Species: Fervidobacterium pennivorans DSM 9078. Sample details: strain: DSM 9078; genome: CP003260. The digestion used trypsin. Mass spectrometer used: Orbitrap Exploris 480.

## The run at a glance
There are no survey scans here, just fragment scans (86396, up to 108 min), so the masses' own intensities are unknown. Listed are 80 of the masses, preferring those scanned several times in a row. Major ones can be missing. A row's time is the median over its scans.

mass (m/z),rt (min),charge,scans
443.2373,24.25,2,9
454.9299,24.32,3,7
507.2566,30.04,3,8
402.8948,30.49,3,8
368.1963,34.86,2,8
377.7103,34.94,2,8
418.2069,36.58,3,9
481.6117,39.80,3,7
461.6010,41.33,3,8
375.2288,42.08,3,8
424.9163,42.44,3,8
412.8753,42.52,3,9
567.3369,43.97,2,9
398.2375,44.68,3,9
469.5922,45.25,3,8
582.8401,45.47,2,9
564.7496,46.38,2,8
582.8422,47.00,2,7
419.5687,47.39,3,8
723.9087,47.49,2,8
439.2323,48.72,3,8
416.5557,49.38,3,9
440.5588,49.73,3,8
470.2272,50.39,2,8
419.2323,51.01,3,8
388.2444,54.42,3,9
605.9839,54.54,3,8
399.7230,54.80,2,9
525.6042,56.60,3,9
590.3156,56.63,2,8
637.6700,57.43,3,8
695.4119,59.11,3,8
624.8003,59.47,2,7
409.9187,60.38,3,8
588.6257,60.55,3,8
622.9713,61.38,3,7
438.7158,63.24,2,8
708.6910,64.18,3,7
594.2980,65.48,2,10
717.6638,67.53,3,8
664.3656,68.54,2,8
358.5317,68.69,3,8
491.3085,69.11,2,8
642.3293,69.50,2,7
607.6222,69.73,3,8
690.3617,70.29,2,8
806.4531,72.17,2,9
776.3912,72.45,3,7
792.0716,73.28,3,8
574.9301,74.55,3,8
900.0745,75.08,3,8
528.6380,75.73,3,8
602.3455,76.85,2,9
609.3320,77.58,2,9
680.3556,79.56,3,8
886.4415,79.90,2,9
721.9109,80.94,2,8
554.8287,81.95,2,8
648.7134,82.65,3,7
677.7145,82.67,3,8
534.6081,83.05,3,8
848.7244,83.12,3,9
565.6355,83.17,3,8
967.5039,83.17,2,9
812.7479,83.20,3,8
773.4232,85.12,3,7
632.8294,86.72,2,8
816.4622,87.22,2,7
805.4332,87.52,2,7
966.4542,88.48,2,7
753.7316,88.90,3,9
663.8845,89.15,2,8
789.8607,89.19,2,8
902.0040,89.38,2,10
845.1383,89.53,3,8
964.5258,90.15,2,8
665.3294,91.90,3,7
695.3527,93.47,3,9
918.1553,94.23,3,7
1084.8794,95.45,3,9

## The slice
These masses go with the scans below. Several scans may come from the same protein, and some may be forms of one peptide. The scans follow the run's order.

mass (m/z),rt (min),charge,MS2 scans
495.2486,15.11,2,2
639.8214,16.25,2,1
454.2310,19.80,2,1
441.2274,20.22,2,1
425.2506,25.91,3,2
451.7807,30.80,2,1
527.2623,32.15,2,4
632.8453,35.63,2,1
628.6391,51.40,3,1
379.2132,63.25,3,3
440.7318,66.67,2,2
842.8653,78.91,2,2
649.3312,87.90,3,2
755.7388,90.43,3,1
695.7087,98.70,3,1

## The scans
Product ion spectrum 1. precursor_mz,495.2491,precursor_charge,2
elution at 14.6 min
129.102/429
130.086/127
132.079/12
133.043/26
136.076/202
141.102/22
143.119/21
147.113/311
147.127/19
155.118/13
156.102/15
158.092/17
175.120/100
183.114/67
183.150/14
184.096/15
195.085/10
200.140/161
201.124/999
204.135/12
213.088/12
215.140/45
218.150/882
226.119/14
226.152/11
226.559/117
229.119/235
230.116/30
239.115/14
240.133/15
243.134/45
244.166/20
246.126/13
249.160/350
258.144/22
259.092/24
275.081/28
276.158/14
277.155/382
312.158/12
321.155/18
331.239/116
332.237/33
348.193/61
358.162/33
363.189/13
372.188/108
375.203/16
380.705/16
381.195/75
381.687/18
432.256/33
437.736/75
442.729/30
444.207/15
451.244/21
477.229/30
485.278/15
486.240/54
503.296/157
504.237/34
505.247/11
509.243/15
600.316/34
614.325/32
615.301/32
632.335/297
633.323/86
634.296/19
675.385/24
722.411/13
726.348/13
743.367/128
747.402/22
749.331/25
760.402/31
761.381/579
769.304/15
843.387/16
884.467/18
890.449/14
Peptide: DLEEAREK 99%
Ion assignments:
* 129.102 = y1-H2O
* 130.086 = y1-NH3
* 147.113 = y1
* 201.124 = a2
* 215.140 = int(LE-CO)
* 229.119 = b2
* 243.134 = int(LE)
* 258.144 = y2-H2O
* 259.092 = int(EE)
* 276.158 = y2
* 358.162 = b3
* 372.188 = y6-H2O(2+)
* 381.195 = y6(2+)
* 432.256 = y3
* 437.736 = y7(2+)
* 486.240 = precursor-H2O(2+)
* 503.296 = y4
* 614.325 = y5-H2O
* 632.335 = y5
* 743.367 = y6-H2O
* 761.381 = y6
* 843.387 = b7

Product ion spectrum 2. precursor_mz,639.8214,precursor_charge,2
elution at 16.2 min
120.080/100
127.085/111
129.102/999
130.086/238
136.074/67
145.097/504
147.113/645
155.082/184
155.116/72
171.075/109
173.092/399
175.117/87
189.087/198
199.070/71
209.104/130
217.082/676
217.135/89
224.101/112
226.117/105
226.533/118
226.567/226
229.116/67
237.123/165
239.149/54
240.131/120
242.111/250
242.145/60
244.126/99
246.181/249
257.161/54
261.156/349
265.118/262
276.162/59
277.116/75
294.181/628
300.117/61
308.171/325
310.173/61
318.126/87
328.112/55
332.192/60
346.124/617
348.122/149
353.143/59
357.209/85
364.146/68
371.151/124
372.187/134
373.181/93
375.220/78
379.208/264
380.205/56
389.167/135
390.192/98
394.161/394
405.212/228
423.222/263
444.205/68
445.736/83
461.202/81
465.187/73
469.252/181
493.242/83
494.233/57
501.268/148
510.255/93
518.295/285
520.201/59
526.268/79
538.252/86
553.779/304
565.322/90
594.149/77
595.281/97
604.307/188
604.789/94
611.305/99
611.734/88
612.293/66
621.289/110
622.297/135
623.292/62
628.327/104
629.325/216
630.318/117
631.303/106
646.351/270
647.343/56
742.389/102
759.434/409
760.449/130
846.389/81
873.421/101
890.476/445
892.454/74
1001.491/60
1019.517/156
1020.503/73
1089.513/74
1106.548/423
Peptide: ATSEMLQKENK 99%
Ion assignments:
* 129.102 = y1-H2O
* 130.086 = y1-NH3
* 145.097 = a2
* 147.113 = y1
* 155.082 = b2-H2O
* 173.092 = b2
* 242.111 = b3-H2O
* 244.126 = y2-NH3
* 261.156 = y2
* 348.122 = int(SEM)
* 371.151 = b4-H2O
* 372.187 = y3-H2O
* 389.167 = b4
* 501.268 = y4-NH3
* 518.295 = y4
* 520.201 = b5
* 553.779 = y9(2+)
* 604.307 = y10(2+)
* 629.325 = y5-NH3
* 631.303 = precursor-NH3(2+)
* 646.351 = y5
* 759.434 = y6
* 890.476 = y7
* 1019.517 = y8
* 1089.513 = y9-NH3
* 1106.548 = y9

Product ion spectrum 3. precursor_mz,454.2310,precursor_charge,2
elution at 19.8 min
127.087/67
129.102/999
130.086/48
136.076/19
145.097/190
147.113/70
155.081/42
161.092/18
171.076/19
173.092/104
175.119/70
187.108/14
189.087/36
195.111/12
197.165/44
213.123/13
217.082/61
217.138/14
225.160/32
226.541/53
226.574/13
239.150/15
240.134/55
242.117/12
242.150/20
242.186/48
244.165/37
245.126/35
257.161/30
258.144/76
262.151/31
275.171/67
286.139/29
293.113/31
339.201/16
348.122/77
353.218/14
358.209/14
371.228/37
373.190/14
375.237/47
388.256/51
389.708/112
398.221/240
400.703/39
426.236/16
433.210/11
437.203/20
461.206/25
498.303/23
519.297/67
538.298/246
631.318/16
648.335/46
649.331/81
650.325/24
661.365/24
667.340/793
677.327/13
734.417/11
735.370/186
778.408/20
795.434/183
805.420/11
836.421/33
Relative to scan 2, this peptide measures about 371.18 Da lighter. Shared peaks include scan 2's b2 and y1. Shifted by that mass: scan 2's y5 to 275.171 (y2 here), y6 to 388.256 (y3 here), y7 to 519.297 (y4 here), y8 to 648.335 (y5 here), y9 to 735.370 (y6 here).
Peptide: ATSEMLQK 99%
Ion assignments:
* 129.102 = y1-H2O
* 130.086 = y1-NH3
* 145.097 = a2
* 147.113 = y1
* 155.081 = b2-H2O
* 173.092 = b2
* 242.117 = b3-H2O
* 257.161 = y2-H2O
* 258.144 = y2-NH3
* 275.171 = y2
* 348.122 = int(SEM)
* 371.228 = y3-NH3
* 373.190 = int(MLQ)
* 388.256 = y3
* 461.206 = int(SEML)
* 519.297 = y4
* 631.318 = y5-NH3
* 648.335 = y5
* 735.370 = y6
* 836.421 = y7
Probably co-isolated: IKEYISR [z=2] - y1 175.119, b2 242.186, y2 262.151, y3 375.237, y4 538.298, y5 667.340, y6 795.434

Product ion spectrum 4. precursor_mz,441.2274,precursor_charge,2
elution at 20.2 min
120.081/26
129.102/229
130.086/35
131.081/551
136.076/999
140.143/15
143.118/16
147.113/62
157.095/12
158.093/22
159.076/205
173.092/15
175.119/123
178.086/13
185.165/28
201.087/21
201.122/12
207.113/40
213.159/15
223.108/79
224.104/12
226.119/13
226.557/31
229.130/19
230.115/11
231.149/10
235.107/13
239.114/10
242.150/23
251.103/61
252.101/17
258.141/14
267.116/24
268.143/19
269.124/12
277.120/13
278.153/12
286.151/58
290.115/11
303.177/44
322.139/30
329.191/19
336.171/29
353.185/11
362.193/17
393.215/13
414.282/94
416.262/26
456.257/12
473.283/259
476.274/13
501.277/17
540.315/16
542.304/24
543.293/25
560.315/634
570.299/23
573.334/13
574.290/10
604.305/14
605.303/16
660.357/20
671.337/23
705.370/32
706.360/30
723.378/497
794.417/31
Peptide: SAYSGIQR 99%
Ion assignments:
* 131.081 = a2
* 136.076 = immonium Y
* 158.093 = y1-NH3
* 159.076 = b2
* 175.119 = y1
* 207.113 = int(AY-CO)
* 223.108 = int(YS-CO)
* 235.107 = int(AY)
* 242.150 = int(IQ)
* 251.103 = int(YS)
* 286.151 = y2-NH3
* 303.177 = y2
* 322.139 = b3
* 353.185 = y6-H2O(2+)
* 362.193 = y6(2+)
* 416.262 = y3
* 456.257 = y4-NH3
* 473.283 = y4
* 542.304 = y5-H2O
* 543.293 = y5-NH3
* 560.315 = y5
* 705.370 = y6-H2O
* 723.378 = y6
* 794.417 = y7

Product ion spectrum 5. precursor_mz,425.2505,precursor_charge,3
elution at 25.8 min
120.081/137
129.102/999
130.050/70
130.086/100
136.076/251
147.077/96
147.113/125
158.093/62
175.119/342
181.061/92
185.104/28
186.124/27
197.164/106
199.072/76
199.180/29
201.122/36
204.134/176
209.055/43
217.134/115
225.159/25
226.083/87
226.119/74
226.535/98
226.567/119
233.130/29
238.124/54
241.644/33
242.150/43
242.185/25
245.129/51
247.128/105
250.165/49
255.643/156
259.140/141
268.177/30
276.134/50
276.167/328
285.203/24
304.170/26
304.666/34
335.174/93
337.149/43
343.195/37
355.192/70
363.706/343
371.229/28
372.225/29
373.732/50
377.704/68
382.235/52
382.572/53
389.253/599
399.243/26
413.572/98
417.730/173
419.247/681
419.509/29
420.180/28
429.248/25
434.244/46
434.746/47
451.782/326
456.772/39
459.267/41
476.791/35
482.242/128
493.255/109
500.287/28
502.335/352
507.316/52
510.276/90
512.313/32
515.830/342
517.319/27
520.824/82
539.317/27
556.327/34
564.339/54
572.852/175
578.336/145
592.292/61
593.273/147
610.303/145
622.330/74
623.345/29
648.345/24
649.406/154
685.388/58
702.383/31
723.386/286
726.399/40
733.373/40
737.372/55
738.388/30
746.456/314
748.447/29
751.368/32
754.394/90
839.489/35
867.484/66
Peptide: ENKRPFLITR 99%
Ion assignments:
* 120.081 = immonium F
* 158.093 = y1-NH3
* 175.119 = y1
* 186.124 = y3-H2O(2+)
* 217.134 = int(PF-CO)
* 226.083 = b2-H2O
* 245.129 = int(PF)
* 255.643 = b4-H2O(2+)
* 259.140 = y2-NH3
* 276.167 = y2
* 285.203 = int(KR)
* 304.170 = b5-H2O(2+)
* 372.225 = y3-NH3
* 373.732 = y6(2+)
* 377.704 = b6-H2O(2+)
* 382.235 = y9(3+)
* 382.572 = y9(3+) 13C
* 389.253 = y3
* 419.247 = precursor-H2O(3+)
* 434.244 = b7-H2O(2+)
* 434.746 = b7-H2O(2+) 13C
* 451.782 = y7(2+)
* 502.335 = y4
* 507.316 = y8-NH3(2+)
* 510.276 = b4-H2O
* 515.830 = y8(2+)
* 564.339 = y9-NH3(2+)
* 572.852 = y9(2+)
* 649.406 = y5
* 746.456 = y6
* 754.394 = b6-H2O
* 867.484 = b7-H2O
Probably co-isolated: KIQFMGK [z=2] - y1 147.113, y2 204.134, b2 242.185, y3 335.174, y4 482.242, y5 610.303, y6 723.386

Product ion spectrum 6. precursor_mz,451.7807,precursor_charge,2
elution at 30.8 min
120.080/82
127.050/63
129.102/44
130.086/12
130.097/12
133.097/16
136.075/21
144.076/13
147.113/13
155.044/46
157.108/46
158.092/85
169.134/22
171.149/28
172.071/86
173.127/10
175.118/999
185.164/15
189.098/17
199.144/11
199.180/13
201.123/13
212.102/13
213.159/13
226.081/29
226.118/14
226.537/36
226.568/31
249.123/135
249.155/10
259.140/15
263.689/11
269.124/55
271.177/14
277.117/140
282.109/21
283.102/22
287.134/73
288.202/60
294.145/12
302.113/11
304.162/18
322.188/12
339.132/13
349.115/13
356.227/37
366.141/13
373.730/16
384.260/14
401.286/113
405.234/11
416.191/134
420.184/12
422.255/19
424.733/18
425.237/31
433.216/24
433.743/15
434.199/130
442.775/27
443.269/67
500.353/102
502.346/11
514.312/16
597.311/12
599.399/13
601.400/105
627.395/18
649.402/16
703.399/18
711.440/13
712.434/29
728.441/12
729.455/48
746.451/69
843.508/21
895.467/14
Against scan 5, this peptide measures about 371.18 Da lighter. Shared peaks include scan 5's y1, y5, y6 and y6(2+).
Peptide: RPFLITR 95%
Ion assignments:
* 120.080 = immonium F
* 157.108 = y1-H2O
* 158.092 = y1-NH3
* 175.118 = y1
* 259.140 = y2-NH3
* 373.730 = y6(2+)
* 442.775 = precursor-H2O(2+)
* 443.269 = precursor-NH3(2+)
* 514.312 = b4
* 599.399 = a5
* 627.395 = b5
* 649.402 = y5
* 728.441 = b6
* 746.451 = y6

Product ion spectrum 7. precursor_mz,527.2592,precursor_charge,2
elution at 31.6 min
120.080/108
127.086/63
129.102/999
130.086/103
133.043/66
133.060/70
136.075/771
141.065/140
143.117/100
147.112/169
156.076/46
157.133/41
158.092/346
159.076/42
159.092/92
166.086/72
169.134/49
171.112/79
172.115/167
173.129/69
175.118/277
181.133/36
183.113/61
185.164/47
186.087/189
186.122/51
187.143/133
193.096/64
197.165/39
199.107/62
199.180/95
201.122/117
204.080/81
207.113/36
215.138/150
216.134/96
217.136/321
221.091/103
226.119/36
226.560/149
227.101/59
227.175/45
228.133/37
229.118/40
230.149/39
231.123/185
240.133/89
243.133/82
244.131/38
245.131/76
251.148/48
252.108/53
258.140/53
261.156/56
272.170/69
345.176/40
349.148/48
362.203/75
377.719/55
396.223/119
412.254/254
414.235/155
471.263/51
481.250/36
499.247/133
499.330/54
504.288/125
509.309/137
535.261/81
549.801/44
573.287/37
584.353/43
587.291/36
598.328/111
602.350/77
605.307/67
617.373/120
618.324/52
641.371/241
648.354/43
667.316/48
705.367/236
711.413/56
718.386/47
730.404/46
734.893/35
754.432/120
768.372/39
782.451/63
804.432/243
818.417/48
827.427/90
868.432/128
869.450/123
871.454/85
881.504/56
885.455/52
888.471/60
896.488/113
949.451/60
Peptide: NAYGLNM[Oxidation]VR 98%
Ion assignments:
* 136.075 = immonium Y
* 158.092 = a2
* 175.118 = y1
* 186.087 = b2
* 349.148 = b3
* 471.263 = y4-CH4SO
* 535.261 = y4
* 584.353 = y5-CH4SO
* 641.371 = y6-CH4SO
* 648.354 = y5
* 705.367 = y6
* 804.432 = y7-CH4SO
* 868.432 = y7

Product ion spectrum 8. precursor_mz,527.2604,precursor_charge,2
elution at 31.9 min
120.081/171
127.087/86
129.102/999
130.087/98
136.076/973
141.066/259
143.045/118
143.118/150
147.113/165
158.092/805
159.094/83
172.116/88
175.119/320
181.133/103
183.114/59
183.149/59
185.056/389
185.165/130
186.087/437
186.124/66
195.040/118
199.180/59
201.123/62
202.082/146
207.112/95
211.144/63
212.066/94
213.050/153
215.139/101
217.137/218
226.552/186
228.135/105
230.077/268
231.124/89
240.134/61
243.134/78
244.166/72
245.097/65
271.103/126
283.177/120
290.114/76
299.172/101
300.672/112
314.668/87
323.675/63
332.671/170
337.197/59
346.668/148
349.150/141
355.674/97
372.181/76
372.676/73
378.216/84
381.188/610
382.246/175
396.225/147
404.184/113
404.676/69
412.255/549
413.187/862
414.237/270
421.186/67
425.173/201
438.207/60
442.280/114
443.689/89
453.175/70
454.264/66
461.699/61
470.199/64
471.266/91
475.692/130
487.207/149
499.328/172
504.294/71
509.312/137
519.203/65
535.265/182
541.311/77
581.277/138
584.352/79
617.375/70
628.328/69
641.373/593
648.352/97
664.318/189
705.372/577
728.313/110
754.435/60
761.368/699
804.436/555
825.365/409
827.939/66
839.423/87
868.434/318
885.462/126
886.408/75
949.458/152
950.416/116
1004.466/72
Same precursor as scan 7 and at about the same time. The peaks in common include scan 7's b2, b3, y1, y4, y5, y6 and y7.
Peptide: NAYGLNM[Oxidation]VR 99%
Ion assignments:
* 136.076 = immonium Y
* 158.092 = a2
* 159.094 = a2 13C
* 175.119 = y1
* 186.087 = b2
* 349.150 = b3
* 471.266 = y4-CH4SO
* 535.265 = y4
* 584.352 = y5-CH4SO
* 641.373 = y6-CH4SO
* 648.352 = y5
* 705.372 = y6
* 804.436 = y7-CH4SO
* 868.434 = y7

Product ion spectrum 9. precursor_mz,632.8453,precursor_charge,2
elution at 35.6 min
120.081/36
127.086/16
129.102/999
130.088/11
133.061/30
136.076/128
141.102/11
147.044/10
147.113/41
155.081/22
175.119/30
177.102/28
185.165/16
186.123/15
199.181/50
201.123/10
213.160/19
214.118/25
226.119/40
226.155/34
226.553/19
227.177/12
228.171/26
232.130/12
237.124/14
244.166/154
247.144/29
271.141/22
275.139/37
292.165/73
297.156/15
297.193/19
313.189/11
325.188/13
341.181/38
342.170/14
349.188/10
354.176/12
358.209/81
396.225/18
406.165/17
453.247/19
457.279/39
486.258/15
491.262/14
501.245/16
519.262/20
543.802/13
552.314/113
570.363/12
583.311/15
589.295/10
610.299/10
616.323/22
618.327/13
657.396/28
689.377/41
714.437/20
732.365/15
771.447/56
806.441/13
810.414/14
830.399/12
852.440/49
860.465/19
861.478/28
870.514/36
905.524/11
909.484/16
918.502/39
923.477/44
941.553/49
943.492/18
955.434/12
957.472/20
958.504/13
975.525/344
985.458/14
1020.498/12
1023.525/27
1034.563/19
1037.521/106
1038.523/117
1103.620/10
Peptide: VKNAYGLNMVR 90%
Ion assignments:
* 136.076 = immonium Y
* 175.119 = y1
* 228.171 = b2
* 325.188 = b3-NH3
* 396.225 = b4-NH3
* 583.311 = y10(2+)
* 689.377 = y6
* 852.440 = y7
* 860.465 = b8
* 923.477 = y8
* 1020.498 = y9-NH3
* 1037.521 = y9
* 1038.523 = y9 13C

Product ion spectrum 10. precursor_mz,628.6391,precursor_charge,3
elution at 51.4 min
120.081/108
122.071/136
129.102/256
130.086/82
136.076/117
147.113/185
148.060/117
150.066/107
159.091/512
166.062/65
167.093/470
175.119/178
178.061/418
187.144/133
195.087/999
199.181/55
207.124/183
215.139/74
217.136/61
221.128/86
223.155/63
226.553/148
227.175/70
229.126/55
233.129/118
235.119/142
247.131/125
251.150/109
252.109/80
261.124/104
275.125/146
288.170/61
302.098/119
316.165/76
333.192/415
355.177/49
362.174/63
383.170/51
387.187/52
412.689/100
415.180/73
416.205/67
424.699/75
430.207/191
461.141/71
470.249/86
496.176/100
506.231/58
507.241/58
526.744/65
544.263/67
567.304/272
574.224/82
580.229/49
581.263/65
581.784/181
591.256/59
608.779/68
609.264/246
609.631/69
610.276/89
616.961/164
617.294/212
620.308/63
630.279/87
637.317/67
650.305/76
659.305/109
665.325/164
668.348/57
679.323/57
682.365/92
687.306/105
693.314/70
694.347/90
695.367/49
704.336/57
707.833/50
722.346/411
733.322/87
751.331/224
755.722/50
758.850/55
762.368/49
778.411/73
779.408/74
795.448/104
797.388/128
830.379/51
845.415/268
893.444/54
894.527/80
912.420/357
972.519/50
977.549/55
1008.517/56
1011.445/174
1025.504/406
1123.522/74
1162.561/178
Peptide: GHGEDILHLDETPHWK 99%
Ion assignments:
* 129.102 = y1-H2O
* 130.086 = y1-NH3
* 147.113 = y1
* 159.091 = immonium W
* 167.093 = a2
* 195.087 = b2
* 199.181 = int(IL-CO)
* 207.124 = int(PH-CO)
* 223.155 = int(LH-CO)
* 227.175 = int(IL)
* 235.119 = int(PH)
* 251.150 = int(LH)
* 252.109 = b3
* 302.098 = int(GED)
* 316.165 = y2-NH3
* 333.192 = y2
* 415.180 = int(GEDI)
* 430.207 = b8(2+)
* 470.249 = y3
* 496.176 = b5
* 544.263 = b10(2+)
* 567.304 = y4
* 581.263 = a6
* 581.784 = y9(2+)
* 591.256 = b6-H2O
* 608.779 = b11(2+)
* 609.264 = b6
* 609.631 = y15(3+)
* 650.305 = b12-H2O(2+)
* 659.305 = b12(2+)
* 668.348 = y5
* 694.347 = a7
* 704.336 = b7-H2O
* 707.833 = b13(2+)
* 722.346 = b7
* 797.388 = y6
* 845.415 = y14(2+)
* 912.420 = y7
* 1025.504 = y8
* 1162.561 = y9

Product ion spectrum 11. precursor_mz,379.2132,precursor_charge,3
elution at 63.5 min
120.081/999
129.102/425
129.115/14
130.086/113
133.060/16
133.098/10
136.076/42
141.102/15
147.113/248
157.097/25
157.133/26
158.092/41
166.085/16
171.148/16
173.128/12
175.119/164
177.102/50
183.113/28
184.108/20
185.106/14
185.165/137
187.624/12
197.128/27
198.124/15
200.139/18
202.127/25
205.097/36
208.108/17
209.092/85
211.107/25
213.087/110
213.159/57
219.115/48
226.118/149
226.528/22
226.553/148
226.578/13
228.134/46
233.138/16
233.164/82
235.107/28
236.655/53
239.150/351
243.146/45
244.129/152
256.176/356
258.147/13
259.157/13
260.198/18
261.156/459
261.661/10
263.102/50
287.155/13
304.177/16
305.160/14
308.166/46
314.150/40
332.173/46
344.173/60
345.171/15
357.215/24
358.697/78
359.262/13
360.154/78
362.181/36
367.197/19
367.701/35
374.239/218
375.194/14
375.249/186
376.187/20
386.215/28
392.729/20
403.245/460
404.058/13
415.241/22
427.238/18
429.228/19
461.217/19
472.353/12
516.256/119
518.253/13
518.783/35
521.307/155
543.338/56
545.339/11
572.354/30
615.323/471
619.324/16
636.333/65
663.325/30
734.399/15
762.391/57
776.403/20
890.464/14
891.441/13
Peptide: VRFPDFLNK 99%
Ion assignments:
* 120.081 = b2-NH3(2+)
* 129.102 = y1-H2O
* 129.115 = immonium R
* 130.086 = y1-NH3
* 147.113 = y1
* 187.624 = y3(2+)
* 200.139 = int(LN-CO)
* 202.127 = b3(2+)
* 213.087 = int(PD)
* 228.134 = int(LN)
* 235.107 = int(DF-CO)
* 239.150 = b2-NH3
* 243.146 = y2-H2O
* 244.129 = y2-NH3
* 256.176 = b2
* 261.156 = y2
* 263.102 = int(DF)
* 304.177 = int(RF)
* 308.166 = b5(2+)
* 357.215 = y3-NH3
* 360.154 = int(FPD)
* 367.197 = y6(2+)
* 374.239 = y3
* 375.249 = a3
* 376.187 = int(DFL)
* 386.215 = b3-NH3
* 403.245 = b3
* 516.256 = int(RFPD)
* 518.783 = y8(2+)
* 521.307 = y4
* 615.323 = b5
* 636.333 = y5
* 734.399 = a6
* 762.391 = b6

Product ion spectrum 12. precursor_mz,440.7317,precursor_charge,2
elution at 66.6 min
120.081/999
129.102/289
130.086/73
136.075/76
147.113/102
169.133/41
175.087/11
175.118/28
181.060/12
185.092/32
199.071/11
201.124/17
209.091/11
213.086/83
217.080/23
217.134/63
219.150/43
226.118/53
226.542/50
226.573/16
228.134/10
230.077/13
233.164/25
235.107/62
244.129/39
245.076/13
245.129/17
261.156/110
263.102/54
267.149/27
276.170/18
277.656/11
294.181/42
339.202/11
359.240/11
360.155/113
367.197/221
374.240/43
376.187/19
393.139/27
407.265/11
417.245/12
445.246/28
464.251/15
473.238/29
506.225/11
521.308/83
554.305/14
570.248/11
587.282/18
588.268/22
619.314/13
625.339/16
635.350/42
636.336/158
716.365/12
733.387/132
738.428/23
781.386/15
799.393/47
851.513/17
Relative to scan 11, this peptide measures about 255.17 Da lighter. Shared peaks include that scan's y1, y2, y3, y4, y5 and y6(2+). Moved by the same mass: scan 11's b5 to 360.155 (b3 here).
Peptide: FPDFLNK 99%
Ion assignments:
* 120.081 = immonium F
* 129.102 = y1-H2O
* 130.086 = y1-NH3
* 147.113 = y1
* 185.092 = int(PD-CO)
* 213.086 = int(PD)
* 217.134 = a2
* 228.134 = int(LN)
* 235.107 = int(DF-CO)
* 244.129 = y2-NH3
* 245.129 = b2
* 261.156 = y2
* 263.102 = int(DF)
* 360.155 = b3
* 367.197 = y6(2+)
* 374.240 = y3
* 376.187 = int(DFL)
* 473.238 = int(PDFL)
* 521.308 = y4
* 587.282 = int(PDFLN)
* 619.314 = y5-NH3
* 636.336 = y5
* 716.365 = y6-NH3
* 733.387 = y6

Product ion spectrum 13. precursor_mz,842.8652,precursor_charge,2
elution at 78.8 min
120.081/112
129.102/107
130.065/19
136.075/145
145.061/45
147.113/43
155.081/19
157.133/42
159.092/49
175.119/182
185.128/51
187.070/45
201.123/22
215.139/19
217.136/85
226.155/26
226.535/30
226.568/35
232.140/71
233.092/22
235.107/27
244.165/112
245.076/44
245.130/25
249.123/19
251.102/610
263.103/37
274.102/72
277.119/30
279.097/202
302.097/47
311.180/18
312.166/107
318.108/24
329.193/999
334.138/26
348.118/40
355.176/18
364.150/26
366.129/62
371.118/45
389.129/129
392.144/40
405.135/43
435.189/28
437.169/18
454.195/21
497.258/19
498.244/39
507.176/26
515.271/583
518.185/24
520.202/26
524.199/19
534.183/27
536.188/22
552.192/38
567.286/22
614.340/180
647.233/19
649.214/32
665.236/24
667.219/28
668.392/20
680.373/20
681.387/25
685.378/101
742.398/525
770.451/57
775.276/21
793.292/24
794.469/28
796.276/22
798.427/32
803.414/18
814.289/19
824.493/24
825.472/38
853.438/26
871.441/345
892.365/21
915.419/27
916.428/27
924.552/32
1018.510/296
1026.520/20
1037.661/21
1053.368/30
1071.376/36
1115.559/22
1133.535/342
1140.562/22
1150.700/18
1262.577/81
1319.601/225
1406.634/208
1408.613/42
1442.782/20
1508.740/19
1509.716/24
Peptide: DYSGEDFEGAVWPGR 99%
Ion assignments:
* 120.081 = immonium F
* 136.075 = immonium Y
* 145.061 = int(SG)
* 155.081 = int(PG)
* 159.092 = immonium W
* 175.119 = y1
* 187.070 = int(GE)
* 232.140 = y2
* 235.107 = int(DF-CO)
* 245.076 = int(ED)
* 249.123 = int(FE-CO)
* 251.102 = a2
* 263.103 = int(DF)
* 274.102 = int(SGE)
* 277.119 = int(FE)
* 279.097 = b2
* 302.097 = int(GED)
* 311.180 = y3-H2O
* 312.166 = y3-NH3
* 329.193 = y3
* 334.138 = int(FEG)
* 348.118 = b3-H2O
* 366.129 = b3
* 389.129 = int(SGED)
* 392.144 = int(EDF)
* 405.135 = b4-H2O
* 437.169 = int(YSGE)
* 497.258 = y4-H2O
* 498.244 = y4-NH3
* 515.271 = y4
* 524.199 = a5
* 534.183 = b5-H2O
* 552.192 = b5
* 614.340 = y5
* 649.214 = b6-H2O
* 667.219 = b6
* 685.378 = y6
* 742.398 = y7
* 796.276 = b7-H2O
* 814.289 = b7
* 853.438 = y8-H2O
* 871.441 = y8
* 1018.510 = y9
* 1053.368 = b10-H2O
* 1133.535 = y10
* 1262.577 = y11
* 1319.601 = y12
* 1406.634 = y13

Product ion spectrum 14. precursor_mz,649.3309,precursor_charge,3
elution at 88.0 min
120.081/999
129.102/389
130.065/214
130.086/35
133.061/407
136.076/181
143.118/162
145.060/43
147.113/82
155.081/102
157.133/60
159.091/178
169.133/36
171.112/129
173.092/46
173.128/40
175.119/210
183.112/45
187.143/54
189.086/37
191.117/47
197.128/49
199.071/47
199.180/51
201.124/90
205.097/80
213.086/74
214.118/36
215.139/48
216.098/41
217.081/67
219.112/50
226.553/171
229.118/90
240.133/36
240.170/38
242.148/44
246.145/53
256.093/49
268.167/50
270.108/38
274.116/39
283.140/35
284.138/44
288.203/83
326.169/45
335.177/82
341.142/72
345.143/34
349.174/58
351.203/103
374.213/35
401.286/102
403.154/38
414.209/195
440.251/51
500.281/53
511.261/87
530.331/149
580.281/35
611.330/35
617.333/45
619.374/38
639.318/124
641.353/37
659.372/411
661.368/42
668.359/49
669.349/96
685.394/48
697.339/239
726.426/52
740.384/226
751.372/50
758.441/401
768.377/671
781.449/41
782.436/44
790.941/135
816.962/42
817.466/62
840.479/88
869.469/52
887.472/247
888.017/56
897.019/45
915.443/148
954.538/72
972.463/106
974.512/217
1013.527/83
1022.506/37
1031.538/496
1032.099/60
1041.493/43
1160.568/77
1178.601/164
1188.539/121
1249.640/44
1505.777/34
Peptide: RQEPWAFGSEVEEILR 99%
Ion assignments:
* 120.081 = immonium F
* 145.060 = int(GS)
* 159.091 = immonium W
* 175.119 = y1
* 189.086 = int(SE-CO)
* 191.117 = int(AF-CO)
* 199.071 = int(SE-H2O)
* 201.124 = int(EV-CO)
* 205.097 = int(FG)
* 217.081 = int(SE)
* 219.112 = int(AF)
* 229.118 = int(EV)
* 284.138 = int(PW)
* 288.203 = y2
* 349.174 = b5(2+)
* 401.286 = y3
* 414.209 = b3
* 511.261 = b4
* 530.331 = y4
* 659.372 = y5
* 669.349 = a5
* 697.339 = b5
* 740.384 = a6
* 758.441 = y6
* 768.377 = b6
* 869.469 = y7-H2O
* 915.443 = b7
* 972.463 = b8
* 974.512 = y8
* 1013.527 = y9-H2O
* 1031.538 = y9
* 1041.493 = b9-H2O
* 1178.601 = y10
* 1188.539 = b10
* 1249.640 = y11

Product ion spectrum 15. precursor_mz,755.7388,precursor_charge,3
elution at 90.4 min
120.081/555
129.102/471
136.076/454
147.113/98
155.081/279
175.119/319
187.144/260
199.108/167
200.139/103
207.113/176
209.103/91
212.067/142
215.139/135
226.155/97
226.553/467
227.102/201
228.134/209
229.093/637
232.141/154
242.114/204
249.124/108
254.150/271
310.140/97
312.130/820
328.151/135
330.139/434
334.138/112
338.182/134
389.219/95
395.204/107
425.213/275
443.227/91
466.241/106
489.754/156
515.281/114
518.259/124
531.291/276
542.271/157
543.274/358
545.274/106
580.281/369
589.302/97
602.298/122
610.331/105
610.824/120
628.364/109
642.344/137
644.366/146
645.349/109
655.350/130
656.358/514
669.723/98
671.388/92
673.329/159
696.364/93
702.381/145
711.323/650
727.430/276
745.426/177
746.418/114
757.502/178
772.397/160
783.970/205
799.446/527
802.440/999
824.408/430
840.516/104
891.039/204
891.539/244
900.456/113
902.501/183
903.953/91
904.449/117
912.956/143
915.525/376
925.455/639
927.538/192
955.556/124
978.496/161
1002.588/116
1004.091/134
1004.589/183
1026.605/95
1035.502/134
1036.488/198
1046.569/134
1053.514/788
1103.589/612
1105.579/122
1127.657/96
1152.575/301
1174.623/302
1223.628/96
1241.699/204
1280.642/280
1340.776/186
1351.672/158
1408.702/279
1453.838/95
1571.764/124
Peptide: HAKLEDGINLAGMLGTIGEIGR 99%
Ion assignments:
* 175.119 = y1
* 209.103 = b2
* 232.141 = y2
* 489.754 = b9(2+)
* 515.281 = y10-NH3(2+)
* 531.291 = y5
* 610.331 = b12(2+)
* 644.366 = y6
* 745.426 = y7
* 802.440 = y8
* 915.525 = y9
* 978.496 = b9
* 1046.569 = y10
* 1103.589 = y11
* 1174.623 = y12
Probably co-isolated: NNTLPGVYGAGAVQTLMNQYR [z=3] - b2 229.093, b3 330.139, y2 338.182, b4 443.227, y3 466.241, y4 580.281, b7 696.364, y5 711.323, y6 824.408, y7 925.455, y8 1053.514, y10 1223.628, y11 1280.642, y12 1351.672, y13 1408.702, y14 1571.764

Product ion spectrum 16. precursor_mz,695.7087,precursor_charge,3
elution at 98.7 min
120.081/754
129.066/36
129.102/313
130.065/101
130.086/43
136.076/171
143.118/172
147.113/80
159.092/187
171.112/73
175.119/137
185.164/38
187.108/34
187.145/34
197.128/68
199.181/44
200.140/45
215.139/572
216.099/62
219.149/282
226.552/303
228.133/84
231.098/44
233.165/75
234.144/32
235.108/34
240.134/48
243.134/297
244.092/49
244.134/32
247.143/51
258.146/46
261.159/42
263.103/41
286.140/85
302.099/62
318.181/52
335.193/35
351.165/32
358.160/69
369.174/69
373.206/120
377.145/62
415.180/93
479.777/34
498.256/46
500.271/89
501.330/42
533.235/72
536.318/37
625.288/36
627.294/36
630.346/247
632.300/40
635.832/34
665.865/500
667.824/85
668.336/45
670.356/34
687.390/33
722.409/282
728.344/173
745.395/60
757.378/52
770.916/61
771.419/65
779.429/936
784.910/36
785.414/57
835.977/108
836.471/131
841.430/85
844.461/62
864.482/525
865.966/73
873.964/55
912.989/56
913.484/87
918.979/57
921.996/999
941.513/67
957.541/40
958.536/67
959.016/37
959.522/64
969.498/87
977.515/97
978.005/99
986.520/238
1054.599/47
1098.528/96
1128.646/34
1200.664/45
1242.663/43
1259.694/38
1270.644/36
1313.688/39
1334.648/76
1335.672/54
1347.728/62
Peptide: LEDGINLAGMLGTIGEIGRR 99%
Ion assignments:
* 129.066 = int(AG)
* 143.118 = int(GI-CO)
* 171.112 = int(GI)
* 175.119 = y1
* 200.140 = int(IN-CO)
* 215.139 = a2
* 228.133 = int(IN)
* 243.134 = b2
* 286.140 = int(DGI)
* 302.099 = int(EDG)
* 335.193 = y6-H2O(2+)
* 358.160 = b3
* 415.180 = b4
* 479.777 = y9(2+)
* 501.330 = y4
* 536.318 = y10(2+)
* 625.288 = b6-NH3
* 630.346 = y12(2+)
* 665.865 = y13(2+)
* 670.356 = y6-NH3
* 687.390 = y6
* 722.409 = y14(2+)
* 770.916 = y15-NH3(2+)
* 771.419 = y15-NH3(2+) 13C
* 779.429 = y15(2+)
* 835.977 = y16(2+)
* 836.471 = y16(2+) 13C
* 864.482 = y17(2+)
* 912.989 = y18-H2O(2+)
* 913.484 = y18-NH3(2+)
* 921.996 = y18(2+)
* 941.513 = y9-NH3
* 958.536 = y9
* 977.515 = y19-H2O(2+)
* 978.005 = y19-NH3(2+)
* 986.520 = y19(2+)
* 1054.599 = y10-NH3
* 1242.663 = y12-NH3
* 1259.694 = y12
* 1313.688 = y13-NH3

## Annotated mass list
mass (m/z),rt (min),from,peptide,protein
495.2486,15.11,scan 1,DLEEAREK,"Family 31 glycosyl hydrolase, alpha-glucosidase (H9UED9)"
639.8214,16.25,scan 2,ATSEMLQKENK,"Family 31 glycosyl hydrolase, alpha-glucosidase (H9UED9)"
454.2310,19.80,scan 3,ATSEMLQK,"Family 31 glycosyl hydrolase, alpha-glucosidase (H9UED9)"
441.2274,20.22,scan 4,SAYSGIQR,"Family 31 glycosyl hydrolase, alpha-glucosidase (H9UED9)"
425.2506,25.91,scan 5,ENKRPFLITR,"Family 31 glycosyl hydrolase, alpha-glucosidase (H9UED9)"
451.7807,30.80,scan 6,RPFLITR,"Family 31 glycosyl hydrolase, alpha-glucosidase (H9UED9)"
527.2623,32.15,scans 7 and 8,NAYGLNM[Oxidation]VR,"Family 31 glycosyl hydrolase, alpha-glucosidase (H9UED9)"
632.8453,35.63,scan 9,VKNAYGLNMVR,"Family 31 glycosyl hydrolase, alpha-glucosidase (H9UED9)"
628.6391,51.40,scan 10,GHGEDILHLDETPHWK,"Family 31 glycosyl hydrolase, alpha-glucosidase (H9UED9)"
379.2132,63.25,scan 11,VRFPDFLNK,"Family 31 glycosyl hydrolase, alpha-glucosidase (H9UED9)"
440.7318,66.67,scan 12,FPDFLNK,"Family 31 glycosyl hydrolase, alpha-glucosidase (H9UED9)"
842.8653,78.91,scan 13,DYSGEDFEGAVWPGR,"Family 31 glycosyl hydrolase, alpha-glucosidase (H9UED9)"
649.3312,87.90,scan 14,RQEPWAFGSEVEEILR,"Family 31 glycosyl hydrolase, alpha-glucosidase (H9UED9)"
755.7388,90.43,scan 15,HAKLEDGINLAGMLGTIGEIGR,"Family 31 glycosyl hydrolase, alpha-glucosidase (H9UED9)"
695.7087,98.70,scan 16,LEDGINLAGMLGTIGEIGRR,"Family 31 glycosyl hydrolase, alpha-glucosidase (H9UED9)"

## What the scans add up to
- Scans 1, 2, 3, 4, 5, 6, 7, 8, 9, 10, 11, 12, 13, 14, 15 and 16: 15 peptides of Family 31 glycosyl hydrolase, alpha-glucosidase (Ferpe_1831, H9UED9). These scans cover residues 277-300, 336-343, 346-421 and 494-509 of its 722 residues.